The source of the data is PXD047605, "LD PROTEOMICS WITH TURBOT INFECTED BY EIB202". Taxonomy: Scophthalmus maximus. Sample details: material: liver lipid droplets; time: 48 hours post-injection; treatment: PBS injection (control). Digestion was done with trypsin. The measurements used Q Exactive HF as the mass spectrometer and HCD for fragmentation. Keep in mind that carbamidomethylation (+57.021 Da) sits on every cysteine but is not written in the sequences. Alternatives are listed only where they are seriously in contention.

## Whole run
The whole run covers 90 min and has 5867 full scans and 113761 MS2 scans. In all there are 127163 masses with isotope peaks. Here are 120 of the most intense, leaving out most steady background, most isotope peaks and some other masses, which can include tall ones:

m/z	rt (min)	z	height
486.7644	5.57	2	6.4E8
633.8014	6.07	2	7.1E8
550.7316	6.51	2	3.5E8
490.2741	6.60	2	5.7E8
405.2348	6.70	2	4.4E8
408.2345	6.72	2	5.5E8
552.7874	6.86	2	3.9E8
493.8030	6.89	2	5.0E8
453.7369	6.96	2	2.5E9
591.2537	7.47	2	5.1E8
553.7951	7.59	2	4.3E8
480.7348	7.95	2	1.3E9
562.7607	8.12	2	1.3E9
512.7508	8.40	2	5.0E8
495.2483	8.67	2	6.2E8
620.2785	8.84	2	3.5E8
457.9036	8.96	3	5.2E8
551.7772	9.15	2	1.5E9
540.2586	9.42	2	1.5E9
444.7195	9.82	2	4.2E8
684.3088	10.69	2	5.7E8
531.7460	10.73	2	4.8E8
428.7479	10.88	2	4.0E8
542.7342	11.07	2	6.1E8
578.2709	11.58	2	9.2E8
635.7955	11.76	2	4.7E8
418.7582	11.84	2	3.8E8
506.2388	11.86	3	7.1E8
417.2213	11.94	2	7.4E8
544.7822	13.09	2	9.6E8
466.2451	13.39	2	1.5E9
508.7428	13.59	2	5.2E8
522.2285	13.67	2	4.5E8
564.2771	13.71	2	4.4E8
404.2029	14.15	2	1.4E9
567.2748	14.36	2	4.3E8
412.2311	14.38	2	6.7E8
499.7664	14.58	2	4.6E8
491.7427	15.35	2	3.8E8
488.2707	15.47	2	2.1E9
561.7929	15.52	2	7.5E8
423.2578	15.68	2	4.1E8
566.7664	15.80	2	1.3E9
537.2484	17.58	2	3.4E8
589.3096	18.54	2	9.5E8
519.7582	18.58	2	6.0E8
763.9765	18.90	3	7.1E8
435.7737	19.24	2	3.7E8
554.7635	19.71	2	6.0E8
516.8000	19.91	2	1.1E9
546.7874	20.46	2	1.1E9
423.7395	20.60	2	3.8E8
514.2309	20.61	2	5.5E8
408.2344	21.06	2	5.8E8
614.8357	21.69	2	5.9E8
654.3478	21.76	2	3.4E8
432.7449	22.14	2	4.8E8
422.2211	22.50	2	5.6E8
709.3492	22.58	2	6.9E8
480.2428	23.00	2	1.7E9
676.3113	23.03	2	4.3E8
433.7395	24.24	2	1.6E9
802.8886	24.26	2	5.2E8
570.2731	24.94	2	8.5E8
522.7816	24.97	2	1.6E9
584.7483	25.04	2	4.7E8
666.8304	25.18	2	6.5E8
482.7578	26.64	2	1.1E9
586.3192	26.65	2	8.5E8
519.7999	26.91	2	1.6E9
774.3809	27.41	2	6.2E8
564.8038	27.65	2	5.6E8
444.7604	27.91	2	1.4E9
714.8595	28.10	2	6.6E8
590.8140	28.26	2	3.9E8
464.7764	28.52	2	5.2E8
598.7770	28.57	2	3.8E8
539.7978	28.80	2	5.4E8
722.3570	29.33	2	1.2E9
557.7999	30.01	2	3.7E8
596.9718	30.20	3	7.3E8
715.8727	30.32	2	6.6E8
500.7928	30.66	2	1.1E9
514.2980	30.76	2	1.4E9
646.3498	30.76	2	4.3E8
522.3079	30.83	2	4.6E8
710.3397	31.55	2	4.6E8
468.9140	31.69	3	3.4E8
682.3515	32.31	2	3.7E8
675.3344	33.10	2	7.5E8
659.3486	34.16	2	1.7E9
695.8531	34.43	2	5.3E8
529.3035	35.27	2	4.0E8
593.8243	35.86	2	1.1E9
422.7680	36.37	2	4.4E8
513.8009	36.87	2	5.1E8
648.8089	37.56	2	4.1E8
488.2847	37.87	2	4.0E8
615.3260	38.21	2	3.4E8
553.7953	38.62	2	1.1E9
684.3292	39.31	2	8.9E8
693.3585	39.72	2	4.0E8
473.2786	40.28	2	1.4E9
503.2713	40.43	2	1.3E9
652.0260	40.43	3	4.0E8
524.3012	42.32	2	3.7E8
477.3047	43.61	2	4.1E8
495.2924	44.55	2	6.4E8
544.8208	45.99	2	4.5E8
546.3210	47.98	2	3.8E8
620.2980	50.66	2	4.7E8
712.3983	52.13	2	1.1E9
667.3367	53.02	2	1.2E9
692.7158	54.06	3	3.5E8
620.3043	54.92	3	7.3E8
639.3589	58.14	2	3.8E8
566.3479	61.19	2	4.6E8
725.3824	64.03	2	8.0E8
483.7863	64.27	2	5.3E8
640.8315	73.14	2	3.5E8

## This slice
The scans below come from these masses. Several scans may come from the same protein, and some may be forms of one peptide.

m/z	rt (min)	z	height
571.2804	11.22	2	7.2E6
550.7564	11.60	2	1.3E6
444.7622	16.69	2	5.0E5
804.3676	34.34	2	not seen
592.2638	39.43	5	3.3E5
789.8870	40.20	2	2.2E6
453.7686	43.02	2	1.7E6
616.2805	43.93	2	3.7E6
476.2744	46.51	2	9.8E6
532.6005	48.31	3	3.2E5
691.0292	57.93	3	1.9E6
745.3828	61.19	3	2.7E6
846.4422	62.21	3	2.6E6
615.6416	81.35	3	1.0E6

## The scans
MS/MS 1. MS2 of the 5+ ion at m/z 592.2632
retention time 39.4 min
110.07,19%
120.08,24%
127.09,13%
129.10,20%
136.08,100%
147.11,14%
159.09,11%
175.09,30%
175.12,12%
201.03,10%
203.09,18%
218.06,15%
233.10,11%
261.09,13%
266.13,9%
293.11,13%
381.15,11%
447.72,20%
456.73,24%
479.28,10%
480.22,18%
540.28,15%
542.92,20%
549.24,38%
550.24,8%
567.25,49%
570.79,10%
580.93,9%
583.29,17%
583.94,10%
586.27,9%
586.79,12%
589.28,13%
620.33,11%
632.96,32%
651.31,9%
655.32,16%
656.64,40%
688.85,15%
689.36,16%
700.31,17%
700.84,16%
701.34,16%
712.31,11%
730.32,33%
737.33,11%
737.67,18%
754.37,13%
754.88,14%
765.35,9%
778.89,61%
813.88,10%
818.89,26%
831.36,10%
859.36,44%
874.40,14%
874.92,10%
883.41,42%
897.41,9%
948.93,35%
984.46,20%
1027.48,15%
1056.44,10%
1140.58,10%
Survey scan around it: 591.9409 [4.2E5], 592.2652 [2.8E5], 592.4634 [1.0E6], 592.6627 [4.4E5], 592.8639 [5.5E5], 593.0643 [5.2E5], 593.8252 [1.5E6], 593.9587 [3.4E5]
Fragment ions:
- 175.12: y1
- 540.28: y4
- 655.32: y5
- 456.73: y7^2+
- 1027.48: y8
- 1140.58: y9
- 570.79: y9^2+
- 620.33: y10^2+
- 688.85: y11^2+
- 754.37: y12^2+
- 818.89: y13^2+
- 883.41: y14^2+
- 589.28: y14^3+
- 948.93: y15^2+
- 632.96: y15^3+
- 984.46: y16^2+
- 656.64: y16^3+
- 700.31: y17^3+
- 266.13: b2
- 381.15: b3
- 480.22: b4
- 567.25: b5
- 730.32: b6
- 859.36: b7
- 447.72: y7-H2O^2+
- 874.40: y14-H2O^2+
- 549.24: b5-H2O
- 712.31: b6-H2O
- 831.36: a7
- 175.09: internal-MA-CO
- 203.09: internal-MA
- 233.10: internal-EM-CO
- 261.09: internal-EM
- 293.11: internal-YE
- 110.07: imm. H
- 136.08: imm. Y
- 754.88: y12^2+ M+1
Likeliest peptide: HQDVSYEMAMEEMHVIDEKDEVHR (very strong)

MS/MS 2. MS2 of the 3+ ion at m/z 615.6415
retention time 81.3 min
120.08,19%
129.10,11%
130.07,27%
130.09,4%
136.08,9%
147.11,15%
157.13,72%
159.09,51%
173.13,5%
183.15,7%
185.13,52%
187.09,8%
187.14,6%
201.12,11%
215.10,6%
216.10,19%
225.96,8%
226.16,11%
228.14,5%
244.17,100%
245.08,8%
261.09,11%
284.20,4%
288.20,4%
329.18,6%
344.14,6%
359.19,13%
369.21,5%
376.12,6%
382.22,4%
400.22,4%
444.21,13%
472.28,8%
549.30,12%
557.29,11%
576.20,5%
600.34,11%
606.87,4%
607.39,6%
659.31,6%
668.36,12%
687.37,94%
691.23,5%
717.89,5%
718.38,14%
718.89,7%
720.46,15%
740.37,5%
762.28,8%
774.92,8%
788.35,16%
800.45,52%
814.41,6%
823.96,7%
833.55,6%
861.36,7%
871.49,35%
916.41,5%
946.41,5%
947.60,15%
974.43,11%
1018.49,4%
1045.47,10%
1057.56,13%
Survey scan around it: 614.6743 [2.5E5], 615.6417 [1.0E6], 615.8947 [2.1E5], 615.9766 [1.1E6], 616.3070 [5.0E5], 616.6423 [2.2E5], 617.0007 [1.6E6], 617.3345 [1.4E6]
Fragment ions:
- 147.11: y1
- 244.17: y2
- 359.19: y3
- 472.28: y4
- 600.34: y5
- 687.37: y6
- 800.45: y7
- 871.49: y8
- 1057.56: y9
- 185.13: b2
- 284.20: b3
- 659.31: b6
- 788.35: b7
- 974.43: b8
- 1045.47: b9
- 129.10: y1-H2O
- 130.09: y1-NH3
- 226.16: y2-H2O
- 157.13: a2
- 173.13: internal-IS-CO
- 201.12: internal-IS
- 215.10: internal-VD
- 216.10: internal-SQ
- 245.08: internal-DE
- 261.09: internal-EM
- 329.18: internal-ISQ
- 344.14: internal-VDE
- 376.12: internal-DEM
- 444.21: internal-SQID
- 159.09: imm. W
Likeliest peptide: ALVDEMEWAISQIDPK (very strong)

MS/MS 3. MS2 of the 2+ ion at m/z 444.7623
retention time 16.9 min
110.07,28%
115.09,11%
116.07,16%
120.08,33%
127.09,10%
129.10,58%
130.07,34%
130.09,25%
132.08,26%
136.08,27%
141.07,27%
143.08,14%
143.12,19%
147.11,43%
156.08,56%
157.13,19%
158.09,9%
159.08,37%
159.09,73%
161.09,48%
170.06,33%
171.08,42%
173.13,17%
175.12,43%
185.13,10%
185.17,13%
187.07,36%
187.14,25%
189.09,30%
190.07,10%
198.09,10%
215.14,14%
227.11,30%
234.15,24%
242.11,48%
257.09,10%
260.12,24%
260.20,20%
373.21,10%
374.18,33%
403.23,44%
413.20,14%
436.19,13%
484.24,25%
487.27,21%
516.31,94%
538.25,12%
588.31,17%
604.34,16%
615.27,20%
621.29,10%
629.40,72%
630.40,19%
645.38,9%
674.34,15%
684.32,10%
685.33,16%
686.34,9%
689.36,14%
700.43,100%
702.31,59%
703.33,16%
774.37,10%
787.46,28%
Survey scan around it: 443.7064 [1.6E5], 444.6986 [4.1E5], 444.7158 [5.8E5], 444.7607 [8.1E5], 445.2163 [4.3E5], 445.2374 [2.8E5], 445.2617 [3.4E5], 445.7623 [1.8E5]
Fragment ions:
- 175.12: y1
- 403.23: y3
- 516.31: y4
- 629.40: y5
- 700.43: y6
- 787.46: y7
- 189.09: b2
- 260.12: b3
- 373.21: b4
- 158.09: y1-NH3
- 171.08: b2-H2O
- 242.11: b3-H2O
- 161.09: a2
Likeliest peptide: TSALIVER (very strong)

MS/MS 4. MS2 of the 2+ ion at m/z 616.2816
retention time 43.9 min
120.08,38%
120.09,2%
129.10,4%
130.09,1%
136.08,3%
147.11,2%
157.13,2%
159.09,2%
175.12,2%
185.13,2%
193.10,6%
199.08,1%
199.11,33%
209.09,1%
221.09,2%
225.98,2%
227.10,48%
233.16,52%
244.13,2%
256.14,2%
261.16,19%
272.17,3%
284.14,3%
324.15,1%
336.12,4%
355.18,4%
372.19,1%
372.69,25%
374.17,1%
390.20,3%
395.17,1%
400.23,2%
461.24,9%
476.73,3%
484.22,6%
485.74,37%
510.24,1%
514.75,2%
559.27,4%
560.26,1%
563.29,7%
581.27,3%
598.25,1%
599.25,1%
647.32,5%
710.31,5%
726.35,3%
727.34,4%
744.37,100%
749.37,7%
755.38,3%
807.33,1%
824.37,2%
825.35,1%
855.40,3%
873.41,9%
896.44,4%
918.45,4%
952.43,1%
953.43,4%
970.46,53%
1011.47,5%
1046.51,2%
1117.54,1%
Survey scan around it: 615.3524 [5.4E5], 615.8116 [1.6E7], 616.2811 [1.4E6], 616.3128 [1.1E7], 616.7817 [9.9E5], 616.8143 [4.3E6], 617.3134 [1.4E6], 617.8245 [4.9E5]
Fragment ions: nothing assigned
Likeliest peptide: not identified

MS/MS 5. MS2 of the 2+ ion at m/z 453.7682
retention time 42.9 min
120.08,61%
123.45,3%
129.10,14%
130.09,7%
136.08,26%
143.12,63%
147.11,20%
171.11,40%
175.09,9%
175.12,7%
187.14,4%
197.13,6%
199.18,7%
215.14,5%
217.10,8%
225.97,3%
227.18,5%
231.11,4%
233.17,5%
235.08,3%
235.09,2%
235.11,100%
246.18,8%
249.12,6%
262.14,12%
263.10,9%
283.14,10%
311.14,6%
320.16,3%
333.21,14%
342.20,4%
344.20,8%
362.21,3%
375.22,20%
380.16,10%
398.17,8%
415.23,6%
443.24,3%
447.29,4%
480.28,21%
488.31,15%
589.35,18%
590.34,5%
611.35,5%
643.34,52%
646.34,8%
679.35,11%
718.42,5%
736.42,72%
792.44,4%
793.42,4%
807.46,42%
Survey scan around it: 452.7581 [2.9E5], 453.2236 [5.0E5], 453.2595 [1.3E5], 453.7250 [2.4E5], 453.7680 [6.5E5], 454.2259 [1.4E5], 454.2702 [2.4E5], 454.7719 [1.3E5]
Fragment ions:
- 147.11: y1
- 262.14: y2
- 375.22: y3
- 488.31: y4
- 589.35: y5
- 736.42: y6
- 807.46: y7
- 171.11: b2
- 129.10: y1-H2O
- 130.09: y1-NH3
- 718.42: y6-H2O
- 143.12: a2
- 187.14: internal-TL-CO
- 197.13: internal-TL-H2O
- 199.18: internal-LL-CO
- 215.14: internal-TL
- 227.18: internal-LL
- 231.11: internal-FT-H2O
- 249.12: internal-FT
- 320.16: internal-AFT
- 342.20: internal-LLD
- 344.20: internal-FTL-H2O
- 362.21: internal-FTL
- 120.08: imm. F
Likeliest peptide: VAFTLLDK (very strong)

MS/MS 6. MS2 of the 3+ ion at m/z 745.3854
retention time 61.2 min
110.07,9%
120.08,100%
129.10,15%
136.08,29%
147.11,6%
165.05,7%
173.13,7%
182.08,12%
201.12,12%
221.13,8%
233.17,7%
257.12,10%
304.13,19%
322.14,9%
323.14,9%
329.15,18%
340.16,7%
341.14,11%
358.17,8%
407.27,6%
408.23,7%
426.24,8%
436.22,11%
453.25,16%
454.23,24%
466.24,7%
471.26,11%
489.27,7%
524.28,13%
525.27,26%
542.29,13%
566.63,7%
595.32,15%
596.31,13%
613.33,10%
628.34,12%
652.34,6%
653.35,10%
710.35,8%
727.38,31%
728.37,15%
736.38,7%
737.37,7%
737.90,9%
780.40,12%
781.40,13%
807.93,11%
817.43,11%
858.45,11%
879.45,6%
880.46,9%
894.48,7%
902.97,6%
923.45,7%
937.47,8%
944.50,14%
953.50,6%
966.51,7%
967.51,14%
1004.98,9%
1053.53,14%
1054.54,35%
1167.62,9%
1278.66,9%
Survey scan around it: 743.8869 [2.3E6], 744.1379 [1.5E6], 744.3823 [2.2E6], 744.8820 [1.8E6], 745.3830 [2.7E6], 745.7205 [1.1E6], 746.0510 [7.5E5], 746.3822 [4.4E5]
Fragment ions:
- 182.08: y1
- 329.15: y2
- 201.12: b2
- 1278.66: b11
- 737.90: b13^2+
- 902.97: b17^2+
- 953.50: b18^2+
- 426.24: b4-H2O
- 807.93: b15-H2O^2+
- 858.45: b16-H2O^2+
- 944.50: b18-H2O^2+
- 173.13: a2
- 110.07: imm. H
- 120.08: imm. F
- 136.08: imm. Y
Likeliest peptide: SLKDEDVLQHLPVGTTATFY (strong)

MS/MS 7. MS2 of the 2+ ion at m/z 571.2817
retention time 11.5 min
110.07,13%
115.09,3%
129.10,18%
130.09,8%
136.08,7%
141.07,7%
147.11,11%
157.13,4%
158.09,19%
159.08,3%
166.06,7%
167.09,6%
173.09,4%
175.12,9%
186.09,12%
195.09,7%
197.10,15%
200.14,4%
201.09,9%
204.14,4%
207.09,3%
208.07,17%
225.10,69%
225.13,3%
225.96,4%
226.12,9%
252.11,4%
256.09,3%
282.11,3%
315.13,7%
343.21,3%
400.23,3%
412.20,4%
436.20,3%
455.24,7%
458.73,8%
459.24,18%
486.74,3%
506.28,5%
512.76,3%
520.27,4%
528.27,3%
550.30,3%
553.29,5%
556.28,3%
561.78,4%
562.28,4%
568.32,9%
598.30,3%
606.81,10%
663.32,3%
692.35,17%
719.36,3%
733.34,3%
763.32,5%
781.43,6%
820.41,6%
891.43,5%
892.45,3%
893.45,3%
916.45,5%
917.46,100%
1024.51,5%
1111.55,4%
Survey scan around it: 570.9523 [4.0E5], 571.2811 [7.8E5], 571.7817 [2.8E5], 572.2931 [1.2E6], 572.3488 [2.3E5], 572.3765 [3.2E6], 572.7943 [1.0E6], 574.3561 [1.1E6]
Fragment ions:
- 175.12: y1
- 343.21: y3
- 506.28: y4
- 692.35: y5
- 820.41: y6
- 917.46: y7
- 459.24: y7^2+
- 225.10: b2
- 158.09: y1-NH3
- 207.09: b2-H2O
- 197.10: a2
- 562.28: parent-H2O^2+
- 226.12: internal-PQ
- 412.20: internal-PQW
- 110.07: imm. H
- 136.08: imm. Y
Likeliest peptide: SHPQWYPAR (very strong)

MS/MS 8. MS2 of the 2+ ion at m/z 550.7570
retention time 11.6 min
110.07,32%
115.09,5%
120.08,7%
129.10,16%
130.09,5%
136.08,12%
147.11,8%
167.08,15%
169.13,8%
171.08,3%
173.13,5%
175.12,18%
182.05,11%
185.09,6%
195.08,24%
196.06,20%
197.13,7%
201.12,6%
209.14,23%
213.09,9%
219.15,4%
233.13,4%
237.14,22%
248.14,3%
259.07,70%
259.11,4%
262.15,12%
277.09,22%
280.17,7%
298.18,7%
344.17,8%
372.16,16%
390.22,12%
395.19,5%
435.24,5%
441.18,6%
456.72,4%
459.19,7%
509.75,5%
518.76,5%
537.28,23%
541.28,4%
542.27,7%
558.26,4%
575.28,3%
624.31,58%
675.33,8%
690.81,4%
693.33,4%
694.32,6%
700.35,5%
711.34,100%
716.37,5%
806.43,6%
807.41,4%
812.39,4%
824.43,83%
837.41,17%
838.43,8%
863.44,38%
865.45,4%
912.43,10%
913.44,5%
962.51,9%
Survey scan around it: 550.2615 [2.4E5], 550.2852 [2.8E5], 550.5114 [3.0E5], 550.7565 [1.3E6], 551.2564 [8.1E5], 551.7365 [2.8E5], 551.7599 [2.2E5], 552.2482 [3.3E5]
Fragment ions:
- 175.12: y1
- 262.15: y2
- 537.28: y4
- 624.31: y5
- 711.34: y6
- 824.43: y7
- 277.09: b2
- 693.33: y6-H2O
- 694.32: y6-NH3
- 806.43: y7-H2O
- 807.41: y7-NH3
- 213.09: b2-CH4SO
- 259.07: b2-H2O
- 372.16: b3-H2O
- 459.19: b4-H2O
- 518.76: parent-CH4SO^2+
- 173.13: internal-LS-CO
- 201.12: internal-LS
- 120.08: imm. F
Likeliest peptide: EM[Oxidation]LSSFQSR (very strong)

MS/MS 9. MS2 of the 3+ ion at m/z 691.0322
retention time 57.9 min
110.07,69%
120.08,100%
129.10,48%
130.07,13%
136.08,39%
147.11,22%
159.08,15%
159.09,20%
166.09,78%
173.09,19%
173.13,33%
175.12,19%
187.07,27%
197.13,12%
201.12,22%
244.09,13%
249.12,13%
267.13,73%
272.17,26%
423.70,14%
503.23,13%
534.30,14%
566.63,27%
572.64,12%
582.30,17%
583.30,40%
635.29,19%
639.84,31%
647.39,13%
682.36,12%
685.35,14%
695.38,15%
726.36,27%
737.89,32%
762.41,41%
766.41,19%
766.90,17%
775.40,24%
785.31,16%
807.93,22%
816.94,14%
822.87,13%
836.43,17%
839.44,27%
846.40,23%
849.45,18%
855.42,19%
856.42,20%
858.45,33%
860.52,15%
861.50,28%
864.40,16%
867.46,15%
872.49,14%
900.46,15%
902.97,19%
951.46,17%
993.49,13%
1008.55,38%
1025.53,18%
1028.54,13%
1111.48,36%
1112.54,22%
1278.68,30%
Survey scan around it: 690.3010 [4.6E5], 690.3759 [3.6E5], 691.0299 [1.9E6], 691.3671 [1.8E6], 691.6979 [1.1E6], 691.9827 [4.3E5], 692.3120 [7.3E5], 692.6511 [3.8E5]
Relative to scan 6, the neutral mass is about 163.06 Da lighter. The peaks in common include that scan's b2, b11, b13^2+ and b17^2+. Shifted by that mass: scan 6's y2 to 166.09 (y1 here).
Fragment ions:
- 166.09: y1
- 267.13: y2
- 201.12: b2
- 900.46: b8
- 1028.54: b9
- 583.30: b10^2+
- 1278.68: b11
- 639.84: b11^2+
- 737.89: b13^2+
- 766.41: b14^2+
- 816.94: b15^2+
- 867.46: b16^2+
- 902.97: b17^2+
- 249.12: y2-H2O
- 775.40: y8-H2O
- 1025.53: y10-H2O
- 807.93: b15-H2O^2+
- 858.45: b16-H2O^2+
- 173.13: a2
- 685.35: parent-NH3^3+
- 159.08: internal-GT
- 173.09: internal-TA
- 197.13: internal-PV
- 110.07: imm. H
- 120.08: imm. F
Likeliest peptide: SLKDEDVLQHLPVGTTATF (very strong)

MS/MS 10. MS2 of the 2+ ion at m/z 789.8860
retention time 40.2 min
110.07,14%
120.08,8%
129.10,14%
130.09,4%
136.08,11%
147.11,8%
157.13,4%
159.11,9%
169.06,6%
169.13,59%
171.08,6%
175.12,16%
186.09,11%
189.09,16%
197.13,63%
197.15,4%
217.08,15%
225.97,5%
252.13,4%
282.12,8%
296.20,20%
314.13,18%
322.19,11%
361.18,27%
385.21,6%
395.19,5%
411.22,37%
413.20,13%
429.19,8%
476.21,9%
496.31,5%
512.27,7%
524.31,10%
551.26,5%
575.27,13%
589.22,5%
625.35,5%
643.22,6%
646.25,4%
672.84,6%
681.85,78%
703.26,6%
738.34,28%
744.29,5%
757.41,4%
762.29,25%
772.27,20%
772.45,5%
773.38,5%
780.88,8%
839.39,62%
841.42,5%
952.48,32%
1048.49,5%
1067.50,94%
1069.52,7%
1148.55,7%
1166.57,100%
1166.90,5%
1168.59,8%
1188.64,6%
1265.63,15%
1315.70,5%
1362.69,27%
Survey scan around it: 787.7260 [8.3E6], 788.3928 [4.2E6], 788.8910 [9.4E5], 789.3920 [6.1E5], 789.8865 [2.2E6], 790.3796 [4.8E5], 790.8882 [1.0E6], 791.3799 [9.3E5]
Fragment ions:
- 175.12: y1
- 361.18: y3
- 476.21: y4
- 575.27: y5
- 738.34: y6
- 839.39: y7
- 952.48: y8
- 1067.50: y9
- 1166.57: y10
- 1265.63: y11
- 1362.69: y12
- 681.85: y12^2+
- 217.08: b2
- 314.13: b3
- 413.20: b4
- 512.27: b5
- 841.42: b8
- 1148.55: y10-H2O
- 672.84: y12-H2O^2+
- 395.19: b4-H2O
- 189.09: a2
- 385.21: a4
- 780.88: parent-H2O^2+
- 169.13: internal-PV-CO
- 197.13: internal-PV
- 296.20: internal-PVV
- 411.22: internal-PVVD
- 524.31: internal-PVVDI
- 625.35: internal-PVVDIT
- 136.08: imm. Y
Likeliest peptide: SEPVVDITYVDGER (very strong)

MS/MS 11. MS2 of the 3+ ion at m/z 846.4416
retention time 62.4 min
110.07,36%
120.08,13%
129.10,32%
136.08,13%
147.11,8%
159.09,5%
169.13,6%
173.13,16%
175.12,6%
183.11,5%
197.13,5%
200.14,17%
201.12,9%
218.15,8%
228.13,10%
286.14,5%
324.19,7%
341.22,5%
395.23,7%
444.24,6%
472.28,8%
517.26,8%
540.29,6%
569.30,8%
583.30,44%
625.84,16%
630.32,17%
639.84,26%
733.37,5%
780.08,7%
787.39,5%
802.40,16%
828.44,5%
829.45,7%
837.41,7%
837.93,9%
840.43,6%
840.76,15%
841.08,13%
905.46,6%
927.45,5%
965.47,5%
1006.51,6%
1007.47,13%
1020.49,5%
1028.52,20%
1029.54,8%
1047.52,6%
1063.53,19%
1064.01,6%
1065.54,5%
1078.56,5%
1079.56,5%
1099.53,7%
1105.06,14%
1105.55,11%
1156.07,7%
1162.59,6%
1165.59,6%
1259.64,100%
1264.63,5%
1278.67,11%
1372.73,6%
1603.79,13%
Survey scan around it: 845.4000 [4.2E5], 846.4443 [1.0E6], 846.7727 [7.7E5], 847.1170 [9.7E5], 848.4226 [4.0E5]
Relative to scan 9, the neutral mass is about 466.23 Da heavier. Shared peaks include scan 9's b2, b9, b10^2+, b11 and b11^2+. Moved by the same mass: scan 9's y2 to 733.37 (y5 here).
Fragment ions:
- 175.12: y1
- 733.37: y5
- 905.46: y7
- 1006.51: y8
- 1063.53: y9
- 1162.59: y10
- 1259.64: y11
- 630.32: y11^2+
- 1372.73: y12
- 1047.52: y18^2+
- 1105.06: y19^2+
- 201.12: b2
- 444.24: b4
- 787.39: b7
- 1028.52: b9
- 1165.59: b10
- 583.30: b10^2+
- 1278.67: b11
- 639.84: b11^2+
- 183.11: b2-H2O
- 173.13: a2
- 840.43: parent-H2O^3+
- 840.76: parent-NH3^3+
- 169.13: internal-PV-CO
- 197.13: internal-PV
- 341.22: internal-VLQ
- 110.07: imm. H
- 120.08: imm. F
- 136.08: imm. Y
Likeliest peptide: SLKDEDVLQHLPVGTTATFYFR (very strong)

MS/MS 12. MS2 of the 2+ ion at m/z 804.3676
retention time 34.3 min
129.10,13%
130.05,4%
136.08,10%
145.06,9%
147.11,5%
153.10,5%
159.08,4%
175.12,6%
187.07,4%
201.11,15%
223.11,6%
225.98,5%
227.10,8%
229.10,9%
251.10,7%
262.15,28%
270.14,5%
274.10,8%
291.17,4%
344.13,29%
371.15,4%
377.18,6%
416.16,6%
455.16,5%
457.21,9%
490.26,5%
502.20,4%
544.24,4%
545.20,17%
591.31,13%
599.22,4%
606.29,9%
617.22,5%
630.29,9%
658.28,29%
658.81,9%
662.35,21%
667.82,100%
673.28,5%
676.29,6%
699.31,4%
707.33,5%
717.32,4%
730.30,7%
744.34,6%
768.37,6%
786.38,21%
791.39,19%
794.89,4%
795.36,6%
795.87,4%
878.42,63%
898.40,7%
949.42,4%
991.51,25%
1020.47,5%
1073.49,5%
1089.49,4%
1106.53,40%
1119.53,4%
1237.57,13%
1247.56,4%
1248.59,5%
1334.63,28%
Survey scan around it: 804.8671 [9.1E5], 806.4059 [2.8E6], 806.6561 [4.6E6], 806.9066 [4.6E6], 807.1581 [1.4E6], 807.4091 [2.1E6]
Fragment ions:
- 175.12: y1
- 262.15: y2
- 377.18: y3
- 490.26: y4
- 591.31: y5
- 662.35: y6
- 791.39: y7
- 878.42: y8
- 991.51: y9
- 1106.53: y10
- 1237.57: y11
- 1334.63: y12
- 667.82: y12^2+
- 145.06: b2
- 274.10: b3
- 371.15: b4
- 502.20: b5
- 617.22: b6
- 730.30: b7
- 658.81: y12-H2O^2+
- 599.22: b6-H2O
- 795.36: parent-H2O^2+
- 159.08: internal-GE-CO
- 187.07: internal-GE
- 201.11: internal-PM-CO
- 227.10: internal-EP
- 229.10: internal-PM
- 344.13: internal-PMD
- 457.21: internal-PMDL
- 544.24: internal-PMDLS
- 673.28: internal-PMDLSE
Likeliest peptide: SGEPMDLSEATLDSR (very strong)

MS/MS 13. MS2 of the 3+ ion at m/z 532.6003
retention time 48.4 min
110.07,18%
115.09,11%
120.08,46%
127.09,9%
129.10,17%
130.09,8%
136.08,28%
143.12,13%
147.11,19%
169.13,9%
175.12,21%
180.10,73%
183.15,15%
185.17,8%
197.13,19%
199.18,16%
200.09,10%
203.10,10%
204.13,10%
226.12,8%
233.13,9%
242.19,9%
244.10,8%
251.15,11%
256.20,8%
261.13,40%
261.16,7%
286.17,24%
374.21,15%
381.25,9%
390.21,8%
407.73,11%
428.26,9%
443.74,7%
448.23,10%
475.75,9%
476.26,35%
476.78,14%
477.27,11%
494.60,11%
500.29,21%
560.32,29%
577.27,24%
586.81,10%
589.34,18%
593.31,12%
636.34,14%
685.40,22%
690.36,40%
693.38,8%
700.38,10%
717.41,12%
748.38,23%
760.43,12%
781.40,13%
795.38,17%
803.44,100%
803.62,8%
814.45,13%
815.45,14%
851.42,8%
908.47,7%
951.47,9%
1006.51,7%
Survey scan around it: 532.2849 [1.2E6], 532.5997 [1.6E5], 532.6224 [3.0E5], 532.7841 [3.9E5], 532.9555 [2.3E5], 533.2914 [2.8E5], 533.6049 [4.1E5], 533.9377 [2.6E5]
Fragment ions: nothing assigned
Likeliest peptide: no reliable match

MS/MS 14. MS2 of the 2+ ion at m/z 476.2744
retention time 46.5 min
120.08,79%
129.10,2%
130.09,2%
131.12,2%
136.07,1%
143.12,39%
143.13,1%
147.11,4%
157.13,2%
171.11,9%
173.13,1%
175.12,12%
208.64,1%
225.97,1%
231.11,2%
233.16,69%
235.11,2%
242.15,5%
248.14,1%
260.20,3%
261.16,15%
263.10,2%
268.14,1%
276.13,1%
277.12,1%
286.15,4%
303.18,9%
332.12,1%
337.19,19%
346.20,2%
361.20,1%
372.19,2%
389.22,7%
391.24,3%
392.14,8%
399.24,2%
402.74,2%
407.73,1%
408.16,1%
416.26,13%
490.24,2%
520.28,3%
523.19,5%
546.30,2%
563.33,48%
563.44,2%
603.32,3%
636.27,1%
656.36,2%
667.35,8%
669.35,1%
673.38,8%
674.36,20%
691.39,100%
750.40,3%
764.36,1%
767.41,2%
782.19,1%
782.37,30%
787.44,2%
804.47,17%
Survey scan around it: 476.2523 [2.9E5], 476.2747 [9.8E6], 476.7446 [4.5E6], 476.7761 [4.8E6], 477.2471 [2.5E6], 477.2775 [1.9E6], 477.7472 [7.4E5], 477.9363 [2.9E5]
Fragment ions:
- 175.12: y1
- 303.18: y2
- 416.26: y3
- 563.33: y4
- 691.39: y5
- 346.20: y5^2+
- 804.47: y6
- 402.74: y6^2+
- 261.16: b2
- 389.22: b3
- 286.15: y2-NH3
- 399.24: y3-NH3
- 546.30: y4-NH3
- 674.36: y5-NH3
- 787.44: y6-NH3
- 372.19: b3-NH3
- 233.16: a2
- 242.15: internal-LQ
- 248.14: internal-QF-CO
- 276.13: internal-QF
- 120.08: imm. F
Likeliest peptide: FLQFLQR (strong) / FLQFIQR (very weak)
Mass alone cannot separate the I and L versions.
Probable co-eluting peptide: GLDFEMIK [z=2] - y1 147.11, b2 171.11, y2 260.20, y3 391.24, y4 520.28, y5 667.35, y6 782.37

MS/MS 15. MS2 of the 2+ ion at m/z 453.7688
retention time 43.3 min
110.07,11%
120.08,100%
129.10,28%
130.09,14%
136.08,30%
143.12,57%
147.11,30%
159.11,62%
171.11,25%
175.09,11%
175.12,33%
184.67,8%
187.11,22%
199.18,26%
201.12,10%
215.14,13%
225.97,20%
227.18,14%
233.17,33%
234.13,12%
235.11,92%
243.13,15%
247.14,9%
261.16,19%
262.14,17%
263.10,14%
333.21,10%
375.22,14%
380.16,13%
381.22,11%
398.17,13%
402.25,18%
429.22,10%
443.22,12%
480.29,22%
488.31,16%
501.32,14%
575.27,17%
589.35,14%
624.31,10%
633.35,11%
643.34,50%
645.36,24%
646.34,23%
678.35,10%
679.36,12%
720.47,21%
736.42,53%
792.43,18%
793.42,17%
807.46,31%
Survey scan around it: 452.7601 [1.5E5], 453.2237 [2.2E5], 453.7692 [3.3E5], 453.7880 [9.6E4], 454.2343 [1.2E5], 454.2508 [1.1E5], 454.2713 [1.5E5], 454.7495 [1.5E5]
The same precursor as scan 5 and at about the same time. Recurring here: that scan's b2, y1, y2, y3, y4, y5, y6 and y7.
Fragment ions:
- 147.11: y1
- 262.14: y2
- 375.22: y3
- 488.31: y4
- 589.35: y5
- 736.42: y6
- 807.46: y7
- 171.11: b2
- 129.10: y1-H2O
- 130.09: y1-NH3
- 143.12: a2
- 120.08: imm. F
Likeliest peptide: VAFTLLDK (very strong)

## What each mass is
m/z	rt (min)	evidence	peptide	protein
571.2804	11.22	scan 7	SHPQWYPAR	Very-long-chain enoyl-CoA reductase (A0A2U9BQV6)
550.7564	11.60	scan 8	EM[Oxidation]LSSFQSR	Large ribosomal subunit protein mL53 (A0A6A4S2V5)
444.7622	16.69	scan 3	TSALIVER	Putative synaptobrevin-like YKT6 isoform 3 (A0A2U9BTC4)
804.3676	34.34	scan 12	SGEPMDLSEATLDSR	cnpy2
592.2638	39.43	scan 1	HQDVSYEMAMEEMHVIDEKDEVHR	Putative calcium-independent phospholipase A2-gamma-like (A0A2U9C2P2)
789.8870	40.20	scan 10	SEPVVDITYVDGER	Large ribosomal subunit protein mL53 (A0A6A4S2V5)
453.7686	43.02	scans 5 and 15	VAFTLLDK	Putative synaptobrevin-like YKT6 isoform 3 (A0A2U9BTC4)
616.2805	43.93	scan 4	unassigned	-
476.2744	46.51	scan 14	FLQFLQR	Putative calcium-independent phospholipase A2-gamma-like (A0A2U9C2P2)
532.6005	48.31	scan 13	unassigned	-
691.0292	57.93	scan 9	SLKDEDVLQHLPVGTTATF	Very-long-chain enoyl-CoA reductase (A0A2U9BQV6)
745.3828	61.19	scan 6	SLKDEDVLQHLPVGTTATFY	Very-long-chain enoyl-CoA reductase (A0A2U9BQV6)
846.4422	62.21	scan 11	SLKDEDVLQHLPVGTTATFYFR	Very-long-chain enoyl-CoA reductase (A0A2U9BQV6)
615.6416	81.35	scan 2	ALVDEMEWAISQIDPK	cnpy2

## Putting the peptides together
- Scans 1 and 14: 2 peptides of Putative calcium-independent phospholipase A2-gamma-like (SMAX5B_019538, A0A2U9C2P2). These scans cover residues 62-68 and 89-112 of its 940 residues.
- Scans 2 and 12: 2 peptides of DUF3456 domain-containing protein (cnpy2, A0A8D2ZVA6). These scans cover residues 46-61 and 125-139 of its 193 residues.
- Scans 3, 5 and 15: 2 peptides of Putative synaptobrevin-like YKT6 isoform 3 (SMAX5B_010458, A0A2U9BTC4). These scans cover residues 43-50 and 89-96 of its 367 residues.
- Scans 6, 7, 9 and 11: 4 peptides of Very-long-chain enoyl-CoA reductase (SMAX5B_007331, A0A2U9BQV6). These scans cover residues 39-47 and 58-79 of its 308 residues.
- Scans 8 and 10: 2 peptides of Large ribosomal subunit protein mL53 (F2P81_023666, A0A6A4S2V5). These scans cover residues 198-211 and 223-231 of its 245 residues.